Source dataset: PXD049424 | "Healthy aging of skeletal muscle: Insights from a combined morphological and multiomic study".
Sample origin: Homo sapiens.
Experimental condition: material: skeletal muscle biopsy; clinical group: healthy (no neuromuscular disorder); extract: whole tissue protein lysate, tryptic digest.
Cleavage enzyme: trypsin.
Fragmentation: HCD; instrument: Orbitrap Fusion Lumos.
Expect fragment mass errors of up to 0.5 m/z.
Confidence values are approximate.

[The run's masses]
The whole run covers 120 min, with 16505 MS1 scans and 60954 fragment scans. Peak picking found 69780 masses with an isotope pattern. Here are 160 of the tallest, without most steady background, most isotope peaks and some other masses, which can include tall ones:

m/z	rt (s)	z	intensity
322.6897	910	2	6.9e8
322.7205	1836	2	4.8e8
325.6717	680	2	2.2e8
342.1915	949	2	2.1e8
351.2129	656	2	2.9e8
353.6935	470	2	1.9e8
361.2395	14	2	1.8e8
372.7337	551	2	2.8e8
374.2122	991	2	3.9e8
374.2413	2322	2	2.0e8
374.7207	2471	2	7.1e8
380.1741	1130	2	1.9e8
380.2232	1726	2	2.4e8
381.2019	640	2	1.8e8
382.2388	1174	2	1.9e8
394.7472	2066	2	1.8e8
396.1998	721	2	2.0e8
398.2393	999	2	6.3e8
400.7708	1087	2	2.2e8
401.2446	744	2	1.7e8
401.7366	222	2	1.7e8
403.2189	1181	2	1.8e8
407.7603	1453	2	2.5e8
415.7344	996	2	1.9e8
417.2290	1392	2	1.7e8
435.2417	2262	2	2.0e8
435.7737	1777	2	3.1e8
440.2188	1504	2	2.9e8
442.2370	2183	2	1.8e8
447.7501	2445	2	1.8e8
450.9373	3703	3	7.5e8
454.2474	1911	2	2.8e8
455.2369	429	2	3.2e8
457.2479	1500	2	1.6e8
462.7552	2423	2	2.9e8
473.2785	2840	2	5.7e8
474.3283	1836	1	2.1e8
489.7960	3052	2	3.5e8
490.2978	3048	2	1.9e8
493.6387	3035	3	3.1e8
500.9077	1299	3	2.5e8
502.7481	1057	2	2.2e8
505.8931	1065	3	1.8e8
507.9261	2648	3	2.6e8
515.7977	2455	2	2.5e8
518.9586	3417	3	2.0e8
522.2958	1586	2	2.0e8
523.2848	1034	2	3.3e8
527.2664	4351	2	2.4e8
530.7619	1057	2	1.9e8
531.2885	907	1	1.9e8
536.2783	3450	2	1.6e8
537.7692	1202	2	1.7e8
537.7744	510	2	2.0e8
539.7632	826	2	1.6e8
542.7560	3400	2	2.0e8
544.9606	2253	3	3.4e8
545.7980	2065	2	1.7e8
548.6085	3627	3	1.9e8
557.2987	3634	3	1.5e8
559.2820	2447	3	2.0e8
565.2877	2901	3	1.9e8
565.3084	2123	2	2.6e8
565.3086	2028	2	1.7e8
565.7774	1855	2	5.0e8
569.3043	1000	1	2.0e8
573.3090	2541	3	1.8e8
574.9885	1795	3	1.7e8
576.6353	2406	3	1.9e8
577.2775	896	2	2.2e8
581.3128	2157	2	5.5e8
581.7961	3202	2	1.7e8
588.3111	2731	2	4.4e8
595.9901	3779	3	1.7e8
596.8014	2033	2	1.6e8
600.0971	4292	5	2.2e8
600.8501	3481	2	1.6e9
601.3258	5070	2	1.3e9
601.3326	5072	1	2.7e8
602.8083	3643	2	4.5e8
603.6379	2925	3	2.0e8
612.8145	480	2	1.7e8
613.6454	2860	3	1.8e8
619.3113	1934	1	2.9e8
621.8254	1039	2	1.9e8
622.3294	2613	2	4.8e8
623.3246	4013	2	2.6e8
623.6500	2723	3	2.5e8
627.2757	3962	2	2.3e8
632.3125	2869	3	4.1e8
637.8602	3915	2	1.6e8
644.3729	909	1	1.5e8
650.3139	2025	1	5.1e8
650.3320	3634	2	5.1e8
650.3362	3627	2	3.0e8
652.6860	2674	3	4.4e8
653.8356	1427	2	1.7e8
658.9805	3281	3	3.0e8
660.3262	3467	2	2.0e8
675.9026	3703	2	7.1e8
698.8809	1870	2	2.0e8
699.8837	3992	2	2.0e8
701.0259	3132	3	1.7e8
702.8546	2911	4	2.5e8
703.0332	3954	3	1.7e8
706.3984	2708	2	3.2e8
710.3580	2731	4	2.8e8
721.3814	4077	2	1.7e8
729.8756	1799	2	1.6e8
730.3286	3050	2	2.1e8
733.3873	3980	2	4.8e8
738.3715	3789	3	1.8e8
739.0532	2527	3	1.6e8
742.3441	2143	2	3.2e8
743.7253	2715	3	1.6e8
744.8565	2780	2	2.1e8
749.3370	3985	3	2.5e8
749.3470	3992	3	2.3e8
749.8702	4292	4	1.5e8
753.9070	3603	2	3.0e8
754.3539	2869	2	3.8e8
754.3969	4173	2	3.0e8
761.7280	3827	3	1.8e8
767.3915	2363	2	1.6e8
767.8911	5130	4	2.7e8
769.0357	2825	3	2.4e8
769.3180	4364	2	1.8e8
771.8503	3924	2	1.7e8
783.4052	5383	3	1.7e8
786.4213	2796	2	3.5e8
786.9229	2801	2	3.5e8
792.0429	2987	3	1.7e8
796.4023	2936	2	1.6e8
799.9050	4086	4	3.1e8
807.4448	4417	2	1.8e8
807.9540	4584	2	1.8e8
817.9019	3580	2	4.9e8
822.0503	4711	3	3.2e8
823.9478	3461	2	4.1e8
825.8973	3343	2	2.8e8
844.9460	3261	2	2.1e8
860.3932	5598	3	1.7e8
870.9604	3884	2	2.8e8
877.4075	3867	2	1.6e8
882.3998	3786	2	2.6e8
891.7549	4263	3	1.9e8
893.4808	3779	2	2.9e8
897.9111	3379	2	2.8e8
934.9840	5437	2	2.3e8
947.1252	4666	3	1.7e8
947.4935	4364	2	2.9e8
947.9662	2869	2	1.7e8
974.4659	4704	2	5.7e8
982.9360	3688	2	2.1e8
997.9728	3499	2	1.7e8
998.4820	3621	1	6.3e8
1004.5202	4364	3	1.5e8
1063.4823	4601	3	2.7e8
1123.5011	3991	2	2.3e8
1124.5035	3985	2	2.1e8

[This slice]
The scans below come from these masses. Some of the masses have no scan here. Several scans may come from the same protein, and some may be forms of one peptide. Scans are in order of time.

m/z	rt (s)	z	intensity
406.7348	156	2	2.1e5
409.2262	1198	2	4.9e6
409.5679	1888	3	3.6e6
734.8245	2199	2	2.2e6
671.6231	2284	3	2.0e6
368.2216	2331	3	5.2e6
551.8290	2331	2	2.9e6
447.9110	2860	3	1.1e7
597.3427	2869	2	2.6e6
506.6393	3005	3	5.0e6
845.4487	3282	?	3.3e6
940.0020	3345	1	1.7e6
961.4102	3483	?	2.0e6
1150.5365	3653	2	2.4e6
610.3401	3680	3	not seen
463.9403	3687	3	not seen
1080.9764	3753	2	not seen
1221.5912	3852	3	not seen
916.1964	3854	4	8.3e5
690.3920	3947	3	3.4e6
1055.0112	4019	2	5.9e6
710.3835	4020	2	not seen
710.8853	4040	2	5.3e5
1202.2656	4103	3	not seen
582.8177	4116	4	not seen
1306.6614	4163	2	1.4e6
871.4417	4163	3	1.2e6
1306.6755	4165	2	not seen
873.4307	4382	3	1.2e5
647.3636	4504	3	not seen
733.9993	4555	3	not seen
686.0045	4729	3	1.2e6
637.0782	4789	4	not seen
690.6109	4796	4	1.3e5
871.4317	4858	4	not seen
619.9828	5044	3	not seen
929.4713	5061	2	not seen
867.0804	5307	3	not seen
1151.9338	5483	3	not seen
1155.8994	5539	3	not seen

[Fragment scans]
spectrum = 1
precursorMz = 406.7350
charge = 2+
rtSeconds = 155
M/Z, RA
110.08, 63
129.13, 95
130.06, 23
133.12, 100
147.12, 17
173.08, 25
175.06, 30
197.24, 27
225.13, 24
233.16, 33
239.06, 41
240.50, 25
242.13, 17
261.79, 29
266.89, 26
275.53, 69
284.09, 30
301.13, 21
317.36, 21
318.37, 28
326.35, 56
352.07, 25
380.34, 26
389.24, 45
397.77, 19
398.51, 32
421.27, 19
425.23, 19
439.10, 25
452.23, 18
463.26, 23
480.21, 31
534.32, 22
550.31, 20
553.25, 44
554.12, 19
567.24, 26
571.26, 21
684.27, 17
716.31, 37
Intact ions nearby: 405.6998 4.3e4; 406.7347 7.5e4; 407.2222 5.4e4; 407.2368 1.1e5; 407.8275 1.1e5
Fragment ions: 133.12 is y1 +N, 571.26 is y5, 684.27 is y6 +L, 242.13 is b2 +KL, 480.21 is b4 +TH, 567.24 is b5 +S, 284.09 is b5++, 225.13 is b2-NH3, 463.26 is b4-NH3, 550.31 is b5-NH3, 452.23 is y4-H2O or a4, 397.77 is prec-H2O++, 398.51 is prec-NH3++, 110.08 is imm(H)
Assignment: KLTHSLN, probability 98%
From: Titin (TTN, Q8WZ42)

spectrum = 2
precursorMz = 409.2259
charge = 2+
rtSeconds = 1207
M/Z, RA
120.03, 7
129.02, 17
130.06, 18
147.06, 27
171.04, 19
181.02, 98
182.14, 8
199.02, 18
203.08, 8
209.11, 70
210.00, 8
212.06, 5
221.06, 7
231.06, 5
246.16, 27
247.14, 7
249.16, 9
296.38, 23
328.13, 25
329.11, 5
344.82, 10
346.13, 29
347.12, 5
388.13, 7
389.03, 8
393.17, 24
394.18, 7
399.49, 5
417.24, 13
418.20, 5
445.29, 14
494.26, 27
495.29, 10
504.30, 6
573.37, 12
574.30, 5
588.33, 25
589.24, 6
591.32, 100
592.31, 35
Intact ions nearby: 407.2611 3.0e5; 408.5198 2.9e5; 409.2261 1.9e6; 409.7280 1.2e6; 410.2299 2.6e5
Fragment ions: 147.06 is y1 +K, 246.16 is y2 +V, 393.17 is y3 +F, 494.26 is y4 +T, 591.32 is y5 +P, 296.38 is y5++, 344.82 is y6++ +P, 129.02 is y1-H2O, 130.06 is y1-NH3, 209.11 is b2-H2O, 199.02 is a2, 120.03 is imm(F), 394.18 is y3 iso1, 495.29 is y4 iso1, 592.31 is y5 iso1
Assignment: EPPTFVK, probability 99%
From: Titin (TTN, Q8WZ42)

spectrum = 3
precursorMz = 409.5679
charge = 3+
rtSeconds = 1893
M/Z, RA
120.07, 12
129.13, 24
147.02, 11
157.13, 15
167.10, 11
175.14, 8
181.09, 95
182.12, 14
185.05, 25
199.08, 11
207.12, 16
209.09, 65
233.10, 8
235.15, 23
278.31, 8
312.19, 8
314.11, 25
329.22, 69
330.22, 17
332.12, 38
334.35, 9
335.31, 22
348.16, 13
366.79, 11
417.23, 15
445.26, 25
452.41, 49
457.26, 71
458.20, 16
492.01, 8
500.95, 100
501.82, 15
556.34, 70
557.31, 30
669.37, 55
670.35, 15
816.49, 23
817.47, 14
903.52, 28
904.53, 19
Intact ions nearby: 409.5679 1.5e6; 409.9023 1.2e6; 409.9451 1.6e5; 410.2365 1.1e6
Fragment ions: 175.14 is y1 +R, 329.22 is y3 +PG, 457.26 is y4 +K, 556.34 is y5 +V, 669.37 is y6 +L, 335.31 is y6++, 816.49 is y7 +F, 903.52 is y8 +S, 452.41 is y8++, 500.95 is y9++ +P, 334.35 is y9+++, 366.79 is y10+++ +P, 157.13 is y1-H2O, 312.19 is y3-NH3, 492.01 is y9-H2O++, 209.09 is b2-H2O, 199.08 is a2, 120.07 is imm(F), 458.20 is y4 iso1, 557.31 is y5 iso1, 670.35 is y6 iso1, 817.47 is y7 iso1, 904.53 is y8 iso1
Assignment: EPPSFLVKPGR, probability 99%
From: Titin (TTN, Q8WZ42)

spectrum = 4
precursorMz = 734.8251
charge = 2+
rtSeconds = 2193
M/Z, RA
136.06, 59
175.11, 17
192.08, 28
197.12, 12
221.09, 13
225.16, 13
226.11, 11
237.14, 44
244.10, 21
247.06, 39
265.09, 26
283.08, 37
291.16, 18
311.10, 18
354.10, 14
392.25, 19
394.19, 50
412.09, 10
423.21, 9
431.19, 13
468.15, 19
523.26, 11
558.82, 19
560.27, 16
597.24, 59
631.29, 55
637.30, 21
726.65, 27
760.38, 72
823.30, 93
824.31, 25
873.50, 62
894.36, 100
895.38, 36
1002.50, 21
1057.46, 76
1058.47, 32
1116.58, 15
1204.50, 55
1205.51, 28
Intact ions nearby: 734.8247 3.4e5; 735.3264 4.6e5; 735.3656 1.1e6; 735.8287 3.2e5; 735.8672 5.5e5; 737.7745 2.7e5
Fragment ions: 291.16 is y3 +SGK, 392.25 is y4 +T, 523.26 is y5 +M, 637.30 is y6 +N, 823.30 is y8 +GE, 894.36 is y9 +A, 1057.46 is y10 +Y, 1204.50 is y11 +F, 265.09 is b2 +YT, 412.09 is b3 +F, 247.06 is b2-H2O, 394.19 is b3-H2O, 237.14 is a2, 824.31 is y8 iso1, 895.38 is y9 iso1, 1058.47 is y10 iso1, 1205.51 is y11 iso1
Assignment: YTFYAGENMTSGK, probability 99%
From: Titin (TTN, Q8WZ42)

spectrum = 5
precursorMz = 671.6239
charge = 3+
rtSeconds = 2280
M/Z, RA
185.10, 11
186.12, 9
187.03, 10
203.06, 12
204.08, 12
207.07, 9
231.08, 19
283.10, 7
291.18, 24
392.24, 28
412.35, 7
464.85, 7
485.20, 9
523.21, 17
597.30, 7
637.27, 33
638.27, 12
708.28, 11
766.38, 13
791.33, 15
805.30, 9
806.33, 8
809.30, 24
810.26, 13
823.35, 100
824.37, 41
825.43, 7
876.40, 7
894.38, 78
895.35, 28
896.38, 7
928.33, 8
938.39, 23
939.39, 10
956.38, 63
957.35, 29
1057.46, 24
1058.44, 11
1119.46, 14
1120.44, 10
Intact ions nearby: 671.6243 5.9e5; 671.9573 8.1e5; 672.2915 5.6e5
Compared with scan 4, the neutral mass is about 544.21 Da heavier. The peaks in common include scan 4's y3, y4, y5, y6, y8, y9 and y10. Moved by the same mass: scan 4's b2 to 809.30 (b7 here), b3 to 956.38 (b8 here).
Fragment ions: 204.08 is y2 +GK, 291.18 is y3 +S, 392.24 is y4 +T, 523.21 is y5 +M, 637.27 is y6 +N, 766.38 is y7 +E, 823.35 is y8 +G, 412.35 is y8++, 894.38 is y9 +A, 1057.46 is y10 +Y, 231.08 is b2 +DD, 708.28 is b6, 809.30 is b7 +T, 956.38 is b8 +F, 1119.46 is b9 +Y, 187.03 is y2-NH3, 805.30 is y8-H2O, 876.40 is y9-H2O, 791.33 is b7-H2O, 938.39 is b8-H2O, 203.06 is a2, 638.27 is y6 iso1, 810.26 is b7 iso1, 824.37 is y8 iso1, 895.35 is y9 iso1, 957.35 is b8 iso1, 1058.44 is y10 iso1, 1120.44 is b9 iso1
Assignment: DDEGKYTFYAGENMTSGK, probability 99%
From: Titin (TTN, Q8WZ42)

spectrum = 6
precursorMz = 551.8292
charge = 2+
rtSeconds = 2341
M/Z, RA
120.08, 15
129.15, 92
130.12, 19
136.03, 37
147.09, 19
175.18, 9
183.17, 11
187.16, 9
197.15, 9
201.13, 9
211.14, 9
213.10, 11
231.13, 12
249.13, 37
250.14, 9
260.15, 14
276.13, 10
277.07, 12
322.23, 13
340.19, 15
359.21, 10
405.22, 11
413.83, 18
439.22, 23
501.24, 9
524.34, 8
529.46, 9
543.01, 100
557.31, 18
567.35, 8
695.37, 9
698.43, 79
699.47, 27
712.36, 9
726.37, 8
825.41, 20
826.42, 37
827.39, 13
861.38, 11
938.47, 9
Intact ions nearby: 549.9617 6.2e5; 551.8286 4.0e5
Fragment ions: 147.09 is y1 +K, 260.15 is y2 +L, 359.21 is y3 +V, 698.43 is y6 +PIE, 826.42 is y7 +K, 277.07 is b2 +EF, 405.22 is b3 +K, 129.15 is y1-H2O, 726.37 is b6-H2O, 825.41 is b7-H2O, 938.47 is b8-H2O, 249.13 is a2, 543.01 is prec-H2O++, 120.08 is imm(F), 699.47 is y6 iso1, 827.39 is y7 iso1
Assignment: EFKPIEVLK, probability 99%
From: Titin (TTN, Q8WZ42)

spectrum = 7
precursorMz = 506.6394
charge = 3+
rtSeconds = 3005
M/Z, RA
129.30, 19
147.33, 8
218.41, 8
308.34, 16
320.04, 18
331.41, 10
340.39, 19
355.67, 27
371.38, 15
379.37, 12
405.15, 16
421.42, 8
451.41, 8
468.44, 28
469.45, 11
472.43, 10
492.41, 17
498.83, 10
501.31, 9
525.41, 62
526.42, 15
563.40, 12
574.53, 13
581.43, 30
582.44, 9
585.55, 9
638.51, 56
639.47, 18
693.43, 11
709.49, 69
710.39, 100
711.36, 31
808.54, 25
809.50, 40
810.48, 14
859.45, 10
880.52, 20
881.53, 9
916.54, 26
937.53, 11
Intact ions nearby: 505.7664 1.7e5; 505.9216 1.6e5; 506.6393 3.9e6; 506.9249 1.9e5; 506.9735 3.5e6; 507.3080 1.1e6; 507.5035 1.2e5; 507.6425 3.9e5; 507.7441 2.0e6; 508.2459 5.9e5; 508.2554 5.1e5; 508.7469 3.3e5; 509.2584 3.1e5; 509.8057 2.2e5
Fragment ions: 147.33 is y1 +K, 218.41 is y2 +A, 331.41 is y3 +L, 525.41 is y5 +GH, 638.51 is y6 +L, 320.04 is y6++, 709.49 is y7 +A, 808.54 is y8 +V, 937.53 is y9 +E, 574.53 is y11++ +PL, 371.38 is b3 +KIE, 581.43 is b5 +PL, 710.39 is b6 +E, 809.50 is b7 +V, 880.52 is b8 +A, 563.40 is b5-H2O, 693.43 is b6-NH3, 585.55 is b11-H2O++, 355.67 is y7++ or b6++, 405.15 is y8++ or b7++, 451.41 is b4-NH3 or y4-NH3, 468.44 is y4 or b4, 526.42 is y5 iso1, 582.44 is b5 iso1, 639.47 is y6 iso1, 711.36 is b6 iso1, 810.48 is b7 iso1, 881.53 is b8 iso1
Assignment: KIEPLEVALGHLAK, probability 99%
From: Titin (TTN, Q8WZ42)

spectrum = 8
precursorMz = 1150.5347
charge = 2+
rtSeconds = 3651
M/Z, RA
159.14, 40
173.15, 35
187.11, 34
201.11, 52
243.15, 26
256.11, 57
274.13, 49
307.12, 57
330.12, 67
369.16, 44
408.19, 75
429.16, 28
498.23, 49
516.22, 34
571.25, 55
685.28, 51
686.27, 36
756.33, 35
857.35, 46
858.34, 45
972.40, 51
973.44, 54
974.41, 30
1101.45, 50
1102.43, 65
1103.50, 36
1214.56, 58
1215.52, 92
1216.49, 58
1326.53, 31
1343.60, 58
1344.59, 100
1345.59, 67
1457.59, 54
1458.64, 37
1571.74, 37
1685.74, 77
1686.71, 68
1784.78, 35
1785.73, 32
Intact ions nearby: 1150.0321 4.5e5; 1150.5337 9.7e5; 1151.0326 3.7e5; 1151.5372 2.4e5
Fragment ions: 307.12 is y2 +C(cam)K, 408.19 is y3 +T, 571.25 is y4 +Y, 685.28 is y5 +N, 756.33 is y6 +A, 857.35 is y7 +T, 972.40 is y8 +D, 1101.45 is y9 +E, 1214.56 is y10 +L, 1343.60 is y11 +E, 1685.74 is y14 +N(deam)NL, 1784.78 is y15 +V, 187.11 is b2 +SV, 274.13 is b3 +S, 516.22 is b5 +LE, 256.11 is b3-H2O, 369.16 is b4-H2O, 498.23 is b5-H2O, 159.14 is a2, 1686.71 is y14 iso1, 1785.73 is y15 iso1
Assignment: SVSLEVN(deam)NLELEDTANYTC(cam)K, probability 40% / SVSLEVNN(deam)LELEDTANYTC(cam)K, probability 25% / SVSLEVNNLELEDTAN(deam)YTC(cam)K, probability 10% / anything else, probability 25%
From: Titin (TTN, Q8WZ42), if the peptide is right

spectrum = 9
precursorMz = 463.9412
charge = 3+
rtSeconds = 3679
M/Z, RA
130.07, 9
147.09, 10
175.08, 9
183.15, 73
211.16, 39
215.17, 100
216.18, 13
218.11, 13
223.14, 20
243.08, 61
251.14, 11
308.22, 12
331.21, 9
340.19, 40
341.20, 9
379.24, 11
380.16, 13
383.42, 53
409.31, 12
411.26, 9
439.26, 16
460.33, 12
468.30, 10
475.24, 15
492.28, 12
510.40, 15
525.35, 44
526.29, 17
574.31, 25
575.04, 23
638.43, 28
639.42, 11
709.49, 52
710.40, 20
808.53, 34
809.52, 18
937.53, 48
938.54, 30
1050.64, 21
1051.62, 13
Relative to scan 7, the neutral mass is about 128.09 Da lighter. Recurring here: that scan's y2, y3, y5, y6, y7, y8, y9 and y11++. Moved by the same mass: scan 7's b3 to 243.08 (b2 here).
Fragment ions: 147.09 is y1 +K, 218.11 is y2 +A, 331.21 is y3 +L, 468.30 is y4 +H, 525.35 is y5 +G, 638.43 is y6 +L, 709.49 is y7 +A, 808.53 is y8 +V, 937.53 is y9 +E, 1050.64 is y10 +L, 574.31 is y11++ +P, 383.42 is y11+++, 243.08 is b2 +IE, 340.19 is b3 +P, 130.07 is y1-NH3, 460.33 is y9-H2O++, 215.17 is a2, 526.29 is y5 iso1, 639.42 is y6 iso1, 710.40 is y7 iso1, 809.52 is y8 iso1, 938.54 is y9 iso1, 1051.62 is y10 iso1
Assignment: IEPLEVALGHLAK, probability 99%
From: Titin (TTN, Q8WZ42)

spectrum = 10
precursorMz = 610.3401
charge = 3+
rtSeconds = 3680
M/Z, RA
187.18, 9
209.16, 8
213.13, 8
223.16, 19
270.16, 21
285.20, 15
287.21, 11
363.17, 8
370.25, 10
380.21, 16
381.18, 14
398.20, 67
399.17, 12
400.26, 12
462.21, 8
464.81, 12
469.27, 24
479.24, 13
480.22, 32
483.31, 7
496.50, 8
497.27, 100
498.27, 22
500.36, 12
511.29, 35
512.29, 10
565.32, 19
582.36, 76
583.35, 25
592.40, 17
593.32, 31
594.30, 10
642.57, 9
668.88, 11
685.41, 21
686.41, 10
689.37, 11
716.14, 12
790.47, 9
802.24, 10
Fragment ions: 187.18 is y3++ +LLK, 685.41 is y6 +PSQ, 593.32 is y10++, 642.57 is y11++ +V, 716.14 is y12++ +F, 511.29 is y13+++ +T, 802.24 is y14++ +A, 483.31 is y4-H2O, 209.16 is b2-H2O, 270.16 is a3, 686.41 is y6 iso1
Assignment: EPATFVEKLEPSQLLK, probability 90%
From: Titin (TTN, Q8WZ42)

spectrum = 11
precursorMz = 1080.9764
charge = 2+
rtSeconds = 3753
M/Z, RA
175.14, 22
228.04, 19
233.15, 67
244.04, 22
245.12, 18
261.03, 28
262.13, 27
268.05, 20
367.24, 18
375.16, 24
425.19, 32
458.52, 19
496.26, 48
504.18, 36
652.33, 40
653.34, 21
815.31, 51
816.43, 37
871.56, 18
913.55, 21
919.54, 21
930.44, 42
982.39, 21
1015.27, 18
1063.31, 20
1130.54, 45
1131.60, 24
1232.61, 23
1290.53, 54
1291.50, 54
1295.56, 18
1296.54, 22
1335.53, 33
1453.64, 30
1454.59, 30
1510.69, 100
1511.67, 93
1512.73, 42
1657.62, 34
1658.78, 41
Fragment ions: 175.14 is y1 +R, 262.13 is y2 +S, 425.19 is y3 +Y, 496.26 is y4 +A, 652.33 is y6 +GV, 815.31 is y7 +Y, 930.44 is y8 +D, 1130.54 is y10 +SL, 1290.53 is y11 +C(cam), 1453.64 is y12 +Y, 1510.69 is y13 +G, 1657.62 is y14 +F, 261.03 is b2 +M(ox)I, 375.16 is b3 +N, 504.18 is b4 +E, 233.15 is a2, 244.04 is y2-H2O or b2-NH3, 653.34 is y6 iso1, 1131.60 is y10 iso1, 1291.50 is y11 iso1, 1454.59 is y12 iso1, 1511.67 is y13 iso1, 1658.78 is y14 iso1
Assignment: M(ox)INEFGYC(cam)SLDYGVAYSR, probability 99%
From: Titin (TTN, Q8WZ42)

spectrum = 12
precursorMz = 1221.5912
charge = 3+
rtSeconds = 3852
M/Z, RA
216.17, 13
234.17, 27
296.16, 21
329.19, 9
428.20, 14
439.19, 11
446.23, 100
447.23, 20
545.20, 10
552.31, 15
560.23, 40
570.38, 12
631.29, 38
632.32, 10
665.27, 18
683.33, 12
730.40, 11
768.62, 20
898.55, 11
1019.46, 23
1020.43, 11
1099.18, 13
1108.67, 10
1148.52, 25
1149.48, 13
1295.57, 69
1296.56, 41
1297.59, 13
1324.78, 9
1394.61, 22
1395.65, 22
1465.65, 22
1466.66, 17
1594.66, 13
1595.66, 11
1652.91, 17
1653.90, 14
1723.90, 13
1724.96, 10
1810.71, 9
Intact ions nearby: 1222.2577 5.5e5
Fragment ions: 234.17 is y2 +SK, 446.23 is y4 +PD, 560.23 is y5 +N, 631.29 is y6 +A, 730.40 is y7 +V, 1019.46 is y9 +C(cam)E, 1148.52 is y10 +E, 1295.57 is y11 +F, 1394.61 is y12 +V, 1465.65 is y13 +A, 1594.66 is y14 +E, 1810.71 is y16 +SQ(deam), 570.38 is b7, 683.33 is b8 +I, 898.55 is b10 +SK, 1108.67 is b12 +PL, 1324.78 is b14 +TD, 1652.91 is b17 +QTV, 1723.90 is b18 +A, 216.17 is y2-H2O, 428.20 is y4-H2O, 296.16 is b3-H2O, 552.31 is b7-H2O, 768.62 is b16-H2O++, 447.23 is y4 iso1, 632.32 is y6 iso1, 1020.43 is y9 iso1, 1149.48 is y10 iso1, 1296.56 is y11 iso1, 1395.65 is y12 iso1, 1466.66 is y13 iso1, 1595.66 is y14 iso1, 1653.90 is b17 iso1
Assignment: LTVAGGAISKPLTDQTVAESQ(deam)EAVFEC(cam)EVANPDSK, probability 35% / LTVAGGAISKPLTDQTVAESQEAVFEC(cam)EVANPDSK selected as M+1, probability 35% / LTVAGGAISKPLTDQ(deam)TVAESQEAVFEC(cam)EVANPDSK, probability 15%
From: Titin (TTN, Q8WZ42)

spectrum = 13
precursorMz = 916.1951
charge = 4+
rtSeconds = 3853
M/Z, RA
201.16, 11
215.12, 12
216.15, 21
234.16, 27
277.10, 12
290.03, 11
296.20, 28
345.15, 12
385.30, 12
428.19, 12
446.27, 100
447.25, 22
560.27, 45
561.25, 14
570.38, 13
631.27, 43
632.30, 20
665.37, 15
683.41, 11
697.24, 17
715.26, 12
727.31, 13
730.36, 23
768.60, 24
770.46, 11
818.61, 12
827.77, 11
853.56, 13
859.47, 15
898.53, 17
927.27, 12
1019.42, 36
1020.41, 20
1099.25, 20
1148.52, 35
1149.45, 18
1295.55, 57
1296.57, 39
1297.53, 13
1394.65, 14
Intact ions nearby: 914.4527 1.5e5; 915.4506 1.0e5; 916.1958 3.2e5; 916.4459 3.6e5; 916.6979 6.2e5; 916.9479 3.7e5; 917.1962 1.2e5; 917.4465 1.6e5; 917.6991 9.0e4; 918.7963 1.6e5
Fragment ions: 234.16 is y2 +SK, 446.27 is y4 +PD, 560.27 is y5 +N, 631.27 is y6 +A, 730.36 is y7 +V, 859.47 is y8 +E, 1019.42 is y9 +C(cam), 1148.52 is y10 +E, 1295.55 is y11 +F, 1394.65 is y12 +V, 215.12 is b2 +LT, 385.30 is b4 +VA, 570.38 is b7 +GGA, 683.41 is b8 +I, 770.46 is b9 +S, 898.53 is b10 +K, 927.27 is b19++, 1099.25 is b22++ +SQE, 216.15 is y2-H2O, 428.19 is y4-H2O, 296.20 is b3-H2O, 665.37 is b8-H2O, 853.56 is b18-H2O++, 447.25 is y4 iso1, 561.25 is y5 iso1, 632.30 is y6 iso1, 1020.41 is y9 iso1, 1149.45 is y10 iso1, 1296.57 is y11 iso1
Assignment: LTVAGGAISKPLTDQTVAESQEAVFEC(cam)EVANPDSK, probability 90%
From: Titin (TTN, Q8WZ42)

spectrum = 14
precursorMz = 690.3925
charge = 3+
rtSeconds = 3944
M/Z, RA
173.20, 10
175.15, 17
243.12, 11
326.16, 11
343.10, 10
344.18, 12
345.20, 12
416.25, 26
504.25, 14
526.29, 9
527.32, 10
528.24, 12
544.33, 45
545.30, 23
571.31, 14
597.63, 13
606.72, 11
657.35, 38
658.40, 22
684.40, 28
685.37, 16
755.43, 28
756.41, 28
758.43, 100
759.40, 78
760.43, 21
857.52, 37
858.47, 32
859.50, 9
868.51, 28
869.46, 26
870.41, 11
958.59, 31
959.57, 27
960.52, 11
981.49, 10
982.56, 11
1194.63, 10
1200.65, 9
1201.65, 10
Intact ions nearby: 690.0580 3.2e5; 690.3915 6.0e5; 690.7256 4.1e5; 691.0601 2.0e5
Fragment ions: 175.15 is y1 +R, 345.20 is y3 +AV, 173.20 is y3++, 416.25 is y4 +A, 544.33 is y5 +Q, 657.35 is y6 +L, 758.43 is y7 +T, 857.52 is y8 +V, 958.59 is y9 +T, 1201.65 is y12 +GGQ(deam), 343.10 is b3 +KVD, 571.31 is b5 +DL, 684.40 is b6 +I, 755.43 is b7 +A, 868.51 is b8 +L, 982.56 is b10 +GG, 606.72 is b12++ +Q(deam)T, 526.29 is y5-H2O, 527.32 is y5-NH3, 326.16 is b3-NH3, 1194.63 is b12-H2O, 685.37 is b6 iso1
Assignment: KVDDLIALGGQ(deam)TVTLQAAVR, probability 75% / KVDDLIALGGQTVTLQAAVR selected as M+1, probability 15% / KVDDLIALGGQTVTLQ(deam)AAVR, probability 5%
From: Titin (TTN, Q8WZ42)

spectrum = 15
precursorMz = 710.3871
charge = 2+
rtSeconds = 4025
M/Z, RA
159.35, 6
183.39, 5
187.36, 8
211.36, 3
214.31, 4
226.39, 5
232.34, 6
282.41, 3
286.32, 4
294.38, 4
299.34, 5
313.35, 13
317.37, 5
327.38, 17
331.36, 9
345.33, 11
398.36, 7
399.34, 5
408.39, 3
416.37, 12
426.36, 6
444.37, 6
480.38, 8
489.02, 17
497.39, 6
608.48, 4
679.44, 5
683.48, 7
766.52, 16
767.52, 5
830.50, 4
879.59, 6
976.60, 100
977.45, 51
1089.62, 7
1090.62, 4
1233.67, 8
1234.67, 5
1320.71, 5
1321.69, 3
Fragment ions: 294.38 is y2 +FK, 480.38 is y3 +W, 608.48 is y4 +Q, 679.44 is y5 +A, 766.52 is y6 +S, 879.59 is y7 +I, 976.60 is y8 +P, 489.02 is y8++, 1089.62 is y9 +L, 1233.67 is y11 +GS, 1320.71 is y12 +S, 187.36 is b2 +VS, 331.36 is b4 +GS, 444.37 is b5 +L, 226.39 is b3-H2O, 313.35 is b4-H2O, 426.36 is b5-H2O, 416.37 is a5, 767.52 is y6 iso1, 977.45 is y8 iso1, 1090.62 is y9 iso1, 1234.67 is y11 iso1, 1321.69 is y12 iso1
Assignment: VSGSLPISAQWFK, probability 99%
From: Titin (TTN, Q8WZ42)

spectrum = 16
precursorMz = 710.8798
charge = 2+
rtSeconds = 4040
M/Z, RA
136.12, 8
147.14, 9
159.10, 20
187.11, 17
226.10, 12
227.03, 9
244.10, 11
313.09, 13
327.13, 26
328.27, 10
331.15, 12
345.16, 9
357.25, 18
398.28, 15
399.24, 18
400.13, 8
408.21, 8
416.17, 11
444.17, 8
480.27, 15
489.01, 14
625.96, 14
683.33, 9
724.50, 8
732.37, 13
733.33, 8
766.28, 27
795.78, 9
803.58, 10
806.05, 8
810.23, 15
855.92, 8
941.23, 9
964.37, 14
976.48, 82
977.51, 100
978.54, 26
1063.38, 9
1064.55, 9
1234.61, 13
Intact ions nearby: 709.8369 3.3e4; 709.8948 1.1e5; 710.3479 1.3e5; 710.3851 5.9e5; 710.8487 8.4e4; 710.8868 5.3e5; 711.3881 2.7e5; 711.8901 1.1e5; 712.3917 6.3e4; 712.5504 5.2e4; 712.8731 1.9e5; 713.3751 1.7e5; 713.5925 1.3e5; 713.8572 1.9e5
Fragment ions: 147.14 is y1 +K, 480.27 is y3 +WF, 977.51 is y8, 1234.61 is y11 +GSL, 187.11 is b2 +VS, 244.10 is b3 +G, 331.15 is b4 +S, 444.17 is b5 +L, 226.10 is b3-H2O, 313.09 is b4-H2O, 416.17 is a5, 978.54 is y8 iso1
Assignment: VSGSLPISAQ(deam)WFK, probability 35% / VSGSLPISAQWFK selected as M+1, probability 25% / anything else, probability 40%
From: Titin (TTN, Q8WZ42), if the peptide is right

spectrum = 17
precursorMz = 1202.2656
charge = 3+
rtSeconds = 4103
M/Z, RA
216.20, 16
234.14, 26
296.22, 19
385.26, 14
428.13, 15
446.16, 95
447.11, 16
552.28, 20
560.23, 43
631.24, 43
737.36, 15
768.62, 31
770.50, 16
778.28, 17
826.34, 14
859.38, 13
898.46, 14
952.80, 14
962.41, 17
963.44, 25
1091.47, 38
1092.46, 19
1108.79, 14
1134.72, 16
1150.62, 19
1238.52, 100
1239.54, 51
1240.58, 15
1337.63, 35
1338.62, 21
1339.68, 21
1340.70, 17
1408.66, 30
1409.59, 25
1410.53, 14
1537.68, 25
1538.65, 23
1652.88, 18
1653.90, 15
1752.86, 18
Relative to scan 13, the neutral mass is about 56.98 Da lighter. The peaks in common include scan 13's b4, b9, b10, y2, y4, y5, y6 and y8. Shifted by that mass: that scan's y9 to 962.41, y10 to 1091.47, y11 to 1238.52, y12 to 1337.63.
Fragment ions: 234.14 is y2 +SK, 446.16 is y4 +PD, 560.23 is y5 +N, 631.24 is y6 +A, 859.38 is y8 +EV, 962.41 is y9 +C, 1091.47 is y10 +E, 1238.52 is y11 +F, 1337.63 is y12 +V, 1408.66 is y13 +A, 1537.68 is y14 +E, 1752.86 is y16 +SQ, 385.26 is b4, 770.50 is b9, 898.46 is b10 +K, 1108.79 is b12 +PL, 1652.88 is b17, 1134.72 is b23++, 216.20 is y2-H2O, 428.13 is y4-H2O, 296.22 is b3-H2O, 552.28 is b7-H2O, 447.11 is y4 iso1, 1092.46 is y10 iso1, 1239.54 is y11 iso1, 1338.62 is y12 iso1, 1409.59 is y13 iso1, 1538.65 is y14 iso1, 1653.90 is b17 iso1
Assignment: LTVAGGAISKPLTDQTVAESQEAVFECEVANPDSK, probability 99%
From: Titin (TTN, Q8WZ42)

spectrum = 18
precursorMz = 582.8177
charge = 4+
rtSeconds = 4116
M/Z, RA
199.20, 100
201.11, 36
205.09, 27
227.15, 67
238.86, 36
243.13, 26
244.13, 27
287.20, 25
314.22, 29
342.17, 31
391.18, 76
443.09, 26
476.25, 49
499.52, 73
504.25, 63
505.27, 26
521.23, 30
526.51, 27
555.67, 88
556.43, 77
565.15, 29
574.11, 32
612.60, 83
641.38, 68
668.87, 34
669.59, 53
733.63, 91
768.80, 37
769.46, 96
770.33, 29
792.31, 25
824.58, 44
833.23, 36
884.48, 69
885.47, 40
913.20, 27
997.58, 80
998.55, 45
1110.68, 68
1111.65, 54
Fragment ions: 641.38 is y5, 769.46 is y6 +K, 884.48 is y7 +D, 443.09 is y7++, 997.58 is y8 +I, 499.52 is y8++, 1110.68 is y9 +I, 612.60 is y10++ +I, 668.87 is y11++ +L, 733.63 is y12++ +E, 768.80 is y13++ +A, 833.23 is y14++ +Q, 913.20 is y15++ +C(cam), 205.09 is b2 +FG, 391.18 is b4 +AD, 504.25 is b5 +I, 792.31 is b7 +C(cam)Q, 243.13 is y2-NH3, 505.27 is b5 iso1, 770.33 is y6 iso1, 885.47 is y7 iso1, 998.55 is y8 iso1, 1111.65 is y9 iso1
Assignment: FGADIC(cam)QAELIIIDKPHFIK, probability 99%
From: Titin (TTN, Q8WZ42)

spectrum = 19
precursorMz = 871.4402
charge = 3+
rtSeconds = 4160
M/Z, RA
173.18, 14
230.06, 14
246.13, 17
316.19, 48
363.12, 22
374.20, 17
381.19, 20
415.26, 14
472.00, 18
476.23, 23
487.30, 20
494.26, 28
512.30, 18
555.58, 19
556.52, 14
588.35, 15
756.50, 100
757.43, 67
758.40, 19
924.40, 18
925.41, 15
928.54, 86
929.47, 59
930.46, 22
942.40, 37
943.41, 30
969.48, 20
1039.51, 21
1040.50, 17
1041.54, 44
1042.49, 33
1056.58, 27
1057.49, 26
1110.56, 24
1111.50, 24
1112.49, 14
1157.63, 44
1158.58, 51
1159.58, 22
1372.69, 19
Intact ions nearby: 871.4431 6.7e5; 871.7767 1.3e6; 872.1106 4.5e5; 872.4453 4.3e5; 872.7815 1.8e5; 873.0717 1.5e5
Fragment ions: 246.13 is y2 +VK, 374.20 is y3 +Q, 487.30 is y4 +L, 588.35 is y5 +T, 756.50 is y7 +PA, 928.54 is y9 +GD, 1056.58 is y10 +Q, 1157.63 is y11 +T, 1158.58 is y22++, 512.30 is b5, 942.40 is b9, 1041.54 is b10 +V, 1039.51 is y10-NH3, 381.19 is b4-H2O, 494.26 is b5-H2O, 924.40 is b9-H2O, 1110.56 is b11-H2O, 929.47 is y9 iso1, 1040.50 is y10-NH3 iso1, 1042.49 is b10 iso1
Assignment: EPATITEEAVSIDVTQGDPATLQVK, probability 90%
From: Titin (TTN, Q8WZ42)

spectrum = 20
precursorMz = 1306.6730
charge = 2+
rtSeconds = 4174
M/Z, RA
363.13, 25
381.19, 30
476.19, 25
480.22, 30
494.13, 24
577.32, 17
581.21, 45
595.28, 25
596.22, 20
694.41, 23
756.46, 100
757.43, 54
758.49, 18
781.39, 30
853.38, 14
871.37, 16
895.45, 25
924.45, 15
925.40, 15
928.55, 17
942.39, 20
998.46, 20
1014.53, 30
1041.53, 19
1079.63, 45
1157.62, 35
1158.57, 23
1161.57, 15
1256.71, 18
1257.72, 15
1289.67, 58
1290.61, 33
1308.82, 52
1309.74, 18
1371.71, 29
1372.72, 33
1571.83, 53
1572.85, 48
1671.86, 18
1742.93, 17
The same neutral mass as scan 19, in a different charge state and at about the same time. The peaks in common include scan 19's b9, b10, y7, y9 and y11.
Fragment ions: 756.46 is y7, 928.55 is y9 +GD, 1157.62 is y11 +TQ, 1256.71 is y12 +V, 1371.71 is y13 +D, 1571.83 is y15 +SI, 942.39 is b9, 1041.53 is b10 +V, 381.19 is b4-H2O, 494.13 is b5-H2O, 595.28 is b6-H2O, 924.45 is b9-H2O, 925.40 is b9-NH3, 853.38 is b8-H2O or y8-H2O, 871.37 is b8 or y8, 757.43 is y7 iso1, 1158.57 is y11 iso1, 1257.72 is y12 iso1, 1572.85 is y15 iso1
Assignment: EPATITEEAVSIDVTQGDPATLQVK, probability 90%
From: Titin (TTN, Q8WZ42)

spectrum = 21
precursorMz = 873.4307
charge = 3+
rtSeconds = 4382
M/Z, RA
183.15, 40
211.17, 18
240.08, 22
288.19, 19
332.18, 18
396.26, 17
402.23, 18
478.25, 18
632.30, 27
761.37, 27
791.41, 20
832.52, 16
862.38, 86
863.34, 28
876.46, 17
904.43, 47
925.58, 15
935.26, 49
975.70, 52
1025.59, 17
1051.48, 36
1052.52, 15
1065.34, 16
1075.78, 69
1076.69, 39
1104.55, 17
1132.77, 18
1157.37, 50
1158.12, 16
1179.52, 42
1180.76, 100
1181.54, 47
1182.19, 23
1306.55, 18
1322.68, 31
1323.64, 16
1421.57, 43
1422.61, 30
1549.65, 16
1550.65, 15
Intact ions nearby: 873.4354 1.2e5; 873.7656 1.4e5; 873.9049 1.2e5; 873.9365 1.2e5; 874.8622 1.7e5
Fragment ions: none
Assignment: unassigned

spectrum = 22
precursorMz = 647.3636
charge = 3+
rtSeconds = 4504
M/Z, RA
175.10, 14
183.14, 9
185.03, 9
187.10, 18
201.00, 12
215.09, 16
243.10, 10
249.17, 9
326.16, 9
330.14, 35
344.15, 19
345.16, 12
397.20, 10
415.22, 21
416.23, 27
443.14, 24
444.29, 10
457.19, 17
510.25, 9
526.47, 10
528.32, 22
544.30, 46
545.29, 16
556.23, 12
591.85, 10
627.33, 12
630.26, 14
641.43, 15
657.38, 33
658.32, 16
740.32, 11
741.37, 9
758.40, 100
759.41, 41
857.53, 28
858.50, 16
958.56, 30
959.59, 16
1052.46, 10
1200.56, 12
Fragment ions: 175.10 is y1 +R, 345.16 is y3 +AV, 416.23 is y4 +A, 544.30 is y5 +Q, 657.38 is y6 +L, 758.40 is y7 +T, 857.53 is y8 +V, 958.56 is y9 +T, 1200.56 is y12 +GGQ, 215.09 is b2 +VD, 330.14 is b3 +D, 443.14 is b4 +L, 556.23 is b5 +I, 627.33 is b6 +A, 740.32 is b7 +L, 187.10 is a2, 415.22 is a4, 528.32 is a5, 591.85 is b12++ or y12-H2O++, 641.43 is prec-H2O+++, 444.29 is b4 iso1, 545.29 is y5 iso1, 658.32 is y6 iso1, 759.41 is y7 iso1, 858.50 is y8 iso1, 959.59 is y9 iso1
Assignment: VDDLIALGGQTVTLQAAVR, probability 99%
From: Titin (TTN, Q8WZ42)

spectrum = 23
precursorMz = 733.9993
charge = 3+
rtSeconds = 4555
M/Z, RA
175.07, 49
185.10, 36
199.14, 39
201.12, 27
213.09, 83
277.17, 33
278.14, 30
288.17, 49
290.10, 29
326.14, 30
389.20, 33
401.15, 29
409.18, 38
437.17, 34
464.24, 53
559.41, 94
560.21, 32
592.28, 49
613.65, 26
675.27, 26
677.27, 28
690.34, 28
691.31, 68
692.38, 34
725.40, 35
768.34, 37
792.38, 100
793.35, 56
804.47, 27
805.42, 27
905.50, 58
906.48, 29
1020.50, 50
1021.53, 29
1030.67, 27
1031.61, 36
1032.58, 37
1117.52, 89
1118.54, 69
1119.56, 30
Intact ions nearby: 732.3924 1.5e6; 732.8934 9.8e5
Fragment ions: 278.14 is y2 +MK, 464.24 is y3 +W, 592.28 is y4 +Q, 691.31 is y5 +V, 792.38 is y6 +T, 905.50 is y7 +I, 1020.50 is y8 +D, 1117.52 is y9 +P, 559.41 is y9++, 768.34 is b6, 185.10 is b2-H2O, 175.07 is a2, 692.38 is y5 iso1, 793.35 is y6 iso1, 906.48 is y7 iso1, 1021.53 is y8 iso1, 1118.54 is y9 iso1
Assignment: AMFEC(cam)EVSEPDITVQWMK, probability 99%
From: Titin (TTN, Q8WZ42)

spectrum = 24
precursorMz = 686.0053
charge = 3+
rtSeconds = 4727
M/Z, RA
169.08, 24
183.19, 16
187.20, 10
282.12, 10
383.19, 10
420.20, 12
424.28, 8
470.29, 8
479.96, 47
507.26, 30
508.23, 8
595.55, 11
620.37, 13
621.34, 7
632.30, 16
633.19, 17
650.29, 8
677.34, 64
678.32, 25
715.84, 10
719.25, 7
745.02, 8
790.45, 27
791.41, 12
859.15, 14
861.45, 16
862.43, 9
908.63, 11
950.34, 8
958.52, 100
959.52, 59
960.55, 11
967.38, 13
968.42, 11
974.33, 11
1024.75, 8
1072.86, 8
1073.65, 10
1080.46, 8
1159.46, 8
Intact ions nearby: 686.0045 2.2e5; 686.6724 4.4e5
Fragment ions: 420.20 is y4, 507.26 is y5 +S, 620.37 is y6 +L, 677.34 is y7 +G, 790.45 is y8 +L, 861.45 is y9 +A, 958.52 is y10 +P, 479.96 is y10++, 187.20 is b4++, 650.29 is b6 +NY, 470.29 is b5-NH3, 632.30 is b6-H2O, 633.19 is b6-NH3, 719.25 is b7-H2O, 967.38 is b9-H2O, 1080.46 is b10-H2O, 508.23 is y5 iso1, 621.34 is y6 iso1, 678.32 is y7 iso1, 791.41 is y8 iso1, 862.43 is y9 iso1, 959.52 is y10 iso1
Assignment: EDAGNYSFTIPALGLSTSGR, probability 90%
From: Titin (TTN, Q8WZ42)

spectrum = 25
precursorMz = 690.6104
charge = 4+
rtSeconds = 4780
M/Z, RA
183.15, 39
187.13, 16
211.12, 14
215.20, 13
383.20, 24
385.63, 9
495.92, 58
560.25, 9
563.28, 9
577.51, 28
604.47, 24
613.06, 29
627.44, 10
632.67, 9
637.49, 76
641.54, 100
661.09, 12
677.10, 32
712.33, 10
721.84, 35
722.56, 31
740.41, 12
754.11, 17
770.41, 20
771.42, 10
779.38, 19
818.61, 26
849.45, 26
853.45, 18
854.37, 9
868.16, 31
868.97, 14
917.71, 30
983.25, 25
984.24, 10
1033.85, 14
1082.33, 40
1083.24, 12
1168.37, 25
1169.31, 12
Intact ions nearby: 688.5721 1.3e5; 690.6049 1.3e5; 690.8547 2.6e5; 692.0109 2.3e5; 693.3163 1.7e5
Fragment ions: 560.25 is y5, 770.41 is y7 +PL, 385.63 is y7++, 604.47 is y11++, 661.09 is y12++ +L, 754.11 is y13++ +W, 818.61 is y14++ +E, 868.16 is y15++ +V, 917.71 is y16++ +V, 983.25 is y17++ +M, 1033.85 is y18++ +T, 1082.33 is y19++ +P, 721.84 is y19+++, 1168.37 is y21++ +GD, 779.38 is y21+++, 849.45 is y23+++ +PI, 215.20 is b2 +LT, 627.44 is b12++, 187.13 is a2, 771.42 is y7 iso1
Assignment: LTPIGDPTMVVEWLHDGKPLEAANR, probability 99%
From: Titin (TTN, Q8WZ42)

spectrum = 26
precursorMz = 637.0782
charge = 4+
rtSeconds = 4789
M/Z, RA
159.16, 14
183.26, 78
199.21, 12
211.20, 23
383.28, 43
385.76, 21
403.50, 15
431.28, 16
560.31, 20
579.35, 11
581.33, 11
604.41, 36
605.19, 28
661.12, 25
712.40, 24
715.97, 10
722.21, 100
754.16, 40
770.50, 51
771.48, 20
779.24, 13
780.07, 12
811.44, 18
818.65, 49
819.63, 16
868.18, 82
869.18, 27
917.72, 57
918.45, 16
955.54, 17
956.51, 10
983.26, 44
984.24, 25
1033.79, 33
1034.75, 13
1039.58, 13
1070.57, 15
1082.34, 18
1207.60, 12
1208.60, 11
Relative to scan 25, the neutral mass is about 214.13 Da lighter. Recurring here: scan 25's y13++, y14++, y15++, y16++, y17++, y18++, y19++ and y21+++.
Fragment ions: 431.28 is y4, 560.31 is y5 +E, 770.50 is y7 +PL, 385.76 is y7++, 955.54 is y9 +GK, 1070.57 is y10 +D, 604.41 is y11++ +H, 403.50 is y11+++, 754.16 is y13++ +WL, 818.65 is y14++ +E, 868.18 is y15++ +V, 579.35 is y15+++, 917.72 is y16++ +V, 983.26 is y17++ +M, 1033.79 is y18++ +T, 1082.34 is y19++ +P, 779.24 is y21+++ +GD, 211.20 is b2 +PI, 383.28 is b4 +GD, 581.33 is b6 +PT, 712.40 is b7 +M, 811.44 is b8 +V, 1039.58 is b10 +VE, 183.26 is a2, 661.12 is y12++ or b12-H2O++, 1207.60 is y11 or b11-H2O, 159.16 is imm(W), 771.48 is y7 iso1, 956.51 is y9 iso1
Assignment: PIGDPTMVVEWLHDGKPLEAANR, probability 99%
From: Titin (TTN, Q8WZ42)

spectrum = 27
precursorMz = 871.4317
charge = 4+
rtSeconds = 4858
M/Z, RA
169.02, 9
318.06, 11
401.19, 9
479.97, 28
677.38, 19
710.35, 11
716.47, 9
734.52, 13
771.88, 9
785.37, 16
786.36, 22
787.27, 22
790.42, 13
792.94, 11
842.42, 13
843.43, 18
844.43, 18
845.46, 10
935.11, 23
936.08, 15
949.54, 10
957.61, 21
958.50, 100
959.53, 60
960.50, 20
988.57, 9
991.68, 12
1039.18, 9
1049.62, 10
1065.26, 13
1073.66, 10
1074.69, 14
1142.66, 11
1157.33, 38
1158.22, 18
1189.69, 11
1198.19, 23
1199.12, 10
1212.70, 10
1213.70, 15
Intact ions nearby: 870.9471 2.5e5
Compared with scan 24, the neutral mass is about 1426.70 Da heavier. The peaks in common include that scan's y7, y8, y10 and y10++.
Fragment ions: 677.38 is y7, 790.42 is y8 +L, 958.50 is y10 +PA, 479.97 is y10++, 785.37 is y15++, 710.35 is b6, 957.61 is b17++, 1039.18 is b18++ +Y, 843.43 is y9-H2O, 1073.66 is b19-H2O++, 842.42 is y16++ or b22+++, 1049.62 is b9-H2O or b29-H2O+++, 959.53 is y10 iso1
Assignment: QSHMLLIEDMTKEDAGNYSFTIPALGLSTSGR, probability 90%
From: Titin (TTN, Q8WZ42)

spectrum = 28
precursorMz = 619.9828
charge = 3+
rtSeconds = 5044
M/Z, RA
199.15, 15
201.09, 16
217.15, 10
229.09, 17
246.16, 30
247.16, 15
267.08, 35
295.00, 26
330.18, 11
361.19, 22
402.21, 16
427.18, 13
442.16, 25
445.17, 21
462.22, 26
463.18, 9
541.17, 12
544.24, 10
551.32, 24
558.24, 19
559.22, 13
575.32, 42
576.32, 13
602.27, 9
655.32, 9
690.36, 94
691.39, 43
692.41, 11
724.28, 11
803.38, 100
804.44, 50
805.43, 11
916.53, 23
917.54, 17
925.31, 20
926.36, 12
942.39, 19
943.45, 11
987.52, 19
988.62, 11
Fragment ions: 246.16 is y2 +VK, 361.19 is y3 +D, 462.22 is y4 +T, 575.32 is y5 +I, 690.36 is y6 +D, 803.38 is y7 +L, 402.21 is y7++, 916.53 is y8 +I, 987.52 is y9 +A, 602.27 is y11++ +SE, 295.00 is b2 +MY, 442.16 is b3 +F, 541.17 is b4 +V, 655.32 is b5 +N, 942.39 is b8 +SEA, 229.09 is y2-NH3, 445.17 is y4-NH3, 724.28 is b6-H2O, 267.08 is a2, 463.18 is y4 iso1, 576.32 is y5 iso1, 691.39 is y6 iso1, 804.44 is y7 iso1, 917.54 is y8 iso1, 943.45 is b8 iso1, 988.62 is y9 iso1
Assignment: MYFVNSEAILDITDVK, probability 99%
From: Titin (TTN, Q8WZ42)

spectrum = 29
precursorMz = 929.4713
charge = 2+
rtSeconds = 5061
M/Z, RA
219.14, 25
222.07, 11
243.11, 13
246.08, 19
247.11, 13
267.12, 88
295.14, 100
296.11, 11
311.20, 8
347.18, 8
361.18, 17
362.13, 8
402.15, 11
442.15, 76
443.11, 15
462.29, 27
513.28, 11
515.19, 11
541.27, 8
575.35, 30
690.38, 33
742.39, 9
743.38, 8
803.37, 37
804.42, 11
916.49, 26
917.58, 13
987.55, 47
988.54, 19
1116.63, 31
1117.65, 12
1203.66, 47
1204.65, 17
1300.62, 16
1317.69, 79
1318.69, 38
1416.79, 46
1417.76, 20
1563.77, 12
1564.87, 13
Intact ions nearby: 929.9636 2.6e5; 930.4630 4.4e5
The same neutral mass as scan 28, at another charge and at about the same time. Shared peaks include that scan's y2, y3, y4, y5, y6, y7, y8 and y9.
Fragment ions: 246.08 is y2 +VK, 361.18 is y3 +D, 462.29 is y4 +T, 575.35 is y5 +I, 690.38 is y6 +D, 803.37 is y7 +L, 916.49 is y8 +I, 987.55 is y9 +A, 1116.63 is y10 +E, 1203.66 is y11 +S, 1317.69 is y12 +N, 1416.79 is y13 +V, 1563.77 is y14 +F, 295.14 is b2 +MY, 442.15 is b3 +F, 541.27 is b4 +V, 742.39 is b6 +NS, 1300.62 is y12-NH3, 267.12 is a2, 513.28 is a4, 443.11 is b3 iso1, 804.42 is y7 iso1, 917.58 is y8 iso1, 988.54 is y9 iso1, 1117.65 is y10 iso1, 1204.65 is y11 iso1, 1318.69 is y12 iso1, 1417.76 is y13 iso1, 1564.87 is y14 iso1
Assignment: MYFVNSEAILDITDVK, probability 99%
From: Titin (TTN, Q8WZ42)

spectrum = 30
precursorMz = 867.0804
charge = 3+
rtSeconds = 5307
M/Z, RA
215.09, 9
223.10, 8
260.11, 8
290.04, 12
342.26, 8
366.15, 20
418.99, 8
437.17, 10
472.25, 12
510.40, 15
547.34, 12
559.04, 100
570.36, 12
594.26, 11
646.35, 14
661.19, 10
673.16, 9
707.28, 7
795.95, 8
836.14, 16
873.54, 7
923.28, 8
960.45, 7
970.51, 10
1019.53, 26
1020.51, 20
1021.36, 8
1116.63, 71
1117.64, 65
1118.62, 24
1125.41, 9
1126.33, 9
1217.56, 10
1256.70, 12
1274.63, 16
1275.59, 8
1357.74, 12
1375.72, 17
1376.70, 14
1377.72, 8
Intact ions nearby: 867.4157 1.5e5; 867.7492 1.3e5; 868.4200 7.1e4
Fragment ions: 260.11 is y2 +LK, 547.34 is y4 +TW, 646.35 is y5 +V, 1019.53 is y8 +PFE, 510.40 is y8++, 1116.63 is y9 +P, 559.04 is y9++, 1217.56 is y10 +T, 1274.63 is y11 +G, 1375.72 is y12 +T, 366.15 is b3 +YSD, 594.26 is b5 +VE, 707.28 is b6 +L, 418.99 is b7++ +E, 1125.41 is b9 +C(cam)E, 1357.74 is y12-H2O, 873.54 is y15-H2O++, 223.10 is a2, 437.17 is a4, 1020.51 is y8 iso1, 1275.59 is y11 iso1, 1376.70 is y12 iso1
Assignment: YSDVELEC(cam)EVTGTPPFEVTWLK, probability 99%
From: Titin (TTN, Q8WZ42)

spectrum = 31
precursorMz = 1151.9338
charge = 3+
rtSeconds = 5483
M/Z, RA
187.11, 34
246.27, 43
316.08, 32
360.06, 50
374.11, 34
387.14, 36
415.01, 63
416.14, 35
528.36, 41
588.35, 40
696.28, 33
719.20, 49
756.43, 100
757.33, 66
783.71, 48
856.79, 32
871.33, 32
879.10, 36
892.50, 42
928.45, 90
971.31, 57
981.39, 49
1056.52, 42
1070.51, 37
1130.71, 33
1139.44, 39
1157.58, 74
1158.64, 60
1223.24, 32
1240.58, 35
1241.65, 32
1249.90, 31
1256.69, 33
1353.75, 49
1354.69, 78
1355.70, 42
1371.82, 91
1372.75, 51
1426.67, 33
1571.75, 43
Compared with scan 20, this peptide measures about 841.45 Da heavier. The peaks in common include scan 20's y7, y9, y11, y12, y13 and y15.
Fragment ions: 246.27 is y2 +VK, 374.11 is y3 +Q, 588.35 is y5 +TL, 756.43 is y7 +PA, 928.45 is y9 +GD, 1056.52 is y10 +Q, 1157.58 is y11 +T, 1256.69 is y12 +V, 1371.82 is y13 +D, 1571.75 is y15 +SI, 415.01 is b4, 528.36 is b5 +L, 971.31 is b9, 1139.44 is b11 +PA, 1240.58 is b12 +T, 1353.75 is b13 +I, 856.79 is b16++ +TEE, 892.50 is b17++ +A, 696.28 is b7-H2O, 871.33 is y8 or y17++, 1158.64 is y11 iso1, 1241.65 is b12 iso1, 1372.75 is y13 iso1
Assignment: C(pyrocam)SALLSVKEPATITEEAVSIDVTQGDPATLQVK, probability 70% / anything else, probability 30%
From: Titin (TTN, Q8WZ42), if the peptide is right

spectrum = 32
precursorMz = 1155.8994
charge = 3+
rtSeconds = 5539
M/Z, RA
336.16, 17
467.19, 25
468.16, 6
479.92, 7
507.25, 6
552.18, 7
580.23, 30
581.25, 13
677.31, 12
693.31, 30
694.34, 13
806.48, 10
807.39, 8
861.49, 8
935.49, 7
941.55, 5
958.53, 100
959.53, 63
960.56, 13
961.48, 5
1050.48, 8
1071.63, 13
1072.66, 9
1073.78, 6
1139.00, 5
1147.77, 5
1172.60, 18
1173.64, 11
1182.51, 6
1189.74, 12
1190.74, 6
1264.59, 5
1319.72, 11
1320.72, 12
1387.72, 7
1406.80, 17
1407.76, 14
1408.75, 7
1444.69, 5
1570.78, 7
Against scan 27, this peptide measures about 17.02 Da lighter. Shared peaks include scan 27's y7, y10 and y10++. Moved by the same mass: that scan's b6 to 693.31.
Fragment ions: 507.25 is y5, 677.31 is y7 +GL, 861.49 is y9 +AL, 958.53 is y10 +P, 479.92 is y10++, 1071.63 is y11 +I, 1172.60 is y12 +T, 1319.72 is y13 +F, 1406.80 is y14 +S, 336.16 is b3 +(pyro)-QSH, 467.19 is b4 +M, 580.23 is b5 +L, 693.31 is b6 +L, 806.48 is b7 +I, 935.49 is b8 +E, 1050.48 is b9 +D, 1147.77 is b20++, 941.55 is y10-NH3, 1264.59 is b11-H2O, 1189.74 is b21-NH3++, 552.18 is a5, 468.16 is b4 iso1, 581.25 is b5 iso1, 694.34 is b6 iso1, 959.53 is y10 iso1, 1072.66 is y11 iso1, 1173.64 is y12 iso1, 1320.72 is y13 iso1, 1407.76 is y14 iso1
Assignment: (pyro)-QSHMLLIEDMTKEDAGNYSFTIPALGLSTSGR, probability 90%
From: Titin (TTN, Q8WZ42)

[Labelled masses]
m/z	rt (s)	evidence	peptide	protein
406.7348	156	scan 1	KLTHSLN	TTN
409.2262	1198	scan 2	EPPTFVK	TTN
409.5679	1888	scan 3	EPPSFLVKPGR	TTN
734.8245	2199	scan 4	YTFYAGENMTSGK	TTN
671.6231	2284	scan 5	DDEGKYTFYAGENMTSGK	TTN
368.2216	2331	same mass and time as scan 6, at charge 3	EFKPIEVLK	TTN
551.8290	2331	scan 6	EFKPIEVLK	TTN
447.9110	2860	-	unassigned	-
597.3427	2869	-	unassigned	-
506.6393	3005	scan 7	KIEPLEVALGHLAK	TTN
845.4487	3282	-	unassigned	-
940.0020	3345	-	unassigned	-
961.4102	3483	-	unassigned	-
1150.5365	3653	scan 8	SVSLEVN(deam)NLELEDTANYTC(cam)K (only a guess)	TTN, if the peptide is right
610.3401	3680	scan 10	EPATFVEKLEPSQLLK	TTN
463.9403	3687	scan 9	IEPLEVALGHLAK	TTN
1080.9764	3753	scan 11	M(ox)INEFGYC(cam)SLDYGVAYSR	TTN
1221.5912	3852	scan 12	LTVAGGAISKPLTDQTVAESQ(deam)EAVFEC(cam)EVANPDSK (modification uncertain)	TTN
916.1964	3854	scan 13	LTVAGGAISKPLTDQTVAESQEAVFEC(cam)EVANPDSK	TTN
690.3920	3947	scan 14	KVDDLIALGGQ(deam)TVTLQAAVR (modification uncertain)	TTN
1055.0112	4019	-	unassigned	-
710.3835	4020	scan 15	VSGSLPISAQWFK	TTN
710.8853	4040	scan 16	VSGSLPISAQ(deam)WFK (only a guess)	TTN, if the peptide is right
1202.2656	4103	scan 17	LTVAGGAISKPLTDQTVAESQEAVFECEVANPDSK	TTN
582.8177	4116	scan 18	FGADIC(cam)QAELIIIDKPHFIK	TTN
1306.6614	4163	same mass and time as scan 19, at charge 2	EPATITEEAVSIDVTQGDPATLQVK	TTN
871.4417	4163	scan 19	EPATITEEAVSIDVTQGDPATLQVK	TTN
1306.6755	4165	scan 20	EPATITEEAVSIDVTQGDPATLQVK	TTN
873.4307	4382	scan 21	unassigned	-
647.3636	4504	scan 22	VDDLIALGGQTVTLQAAVR	TTN
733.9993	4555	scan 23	AMFEC(cam)EVSEPDITVQWMK	TTN
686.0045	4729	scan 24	EDAGNYSFTIPALGLSTSGR	TTN
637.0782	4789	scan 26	PIGDPTMVVEWLHDGKPLEAANR	TTN
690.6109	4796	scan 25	LTPIGDPTMVVEWLHDGKPLEAANR	TTN
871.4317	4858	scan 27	QSHMLLIEDMTKEDAGNYSFTIPALGLSTSGR	TTN
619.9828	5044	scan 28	MYFVNSEAILDITDVK	TTN
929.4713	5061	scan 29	MYFVNSEAILDITDVK	TTN
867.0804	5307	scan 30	YSDVELEC(cam)EVTGTPPFEVTWLK	TTN
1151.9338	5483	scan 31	C(pyrocam)SALLSVKEPATITEEAVSIDVTQGDPATLQVK (uncertain)	TTN, if the peptide is right
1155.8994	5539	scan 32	(pyro)-QSHMLLIEDMTKEDAGNYSFTIPALGLSTSGR	TTN

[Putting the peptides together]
- Scans 1, 2, 3, 4, 5, 6, 7, 9, 10, 11, 12, 13, 14, 15, 17, 18, 19, 20, 22, 23, 24, 25, 26, 27, 28, 29, 30 and 32: 23 peptides of Titin (TTN, Q8WZ42). These scans cover residues 1726-1750, 1753-1770, 2408-2439, 2597-2649, 3020-3026, 3075-3092, 4388-4401, 4556-4575, 4713-4728, 4849-4875, 5224-5239, 5325-5333, 5504-5528, 5896-5917, 6187-6199 and 6255-6265 of its 34350 residues. Scans 8, 16 and 31 may belong here too.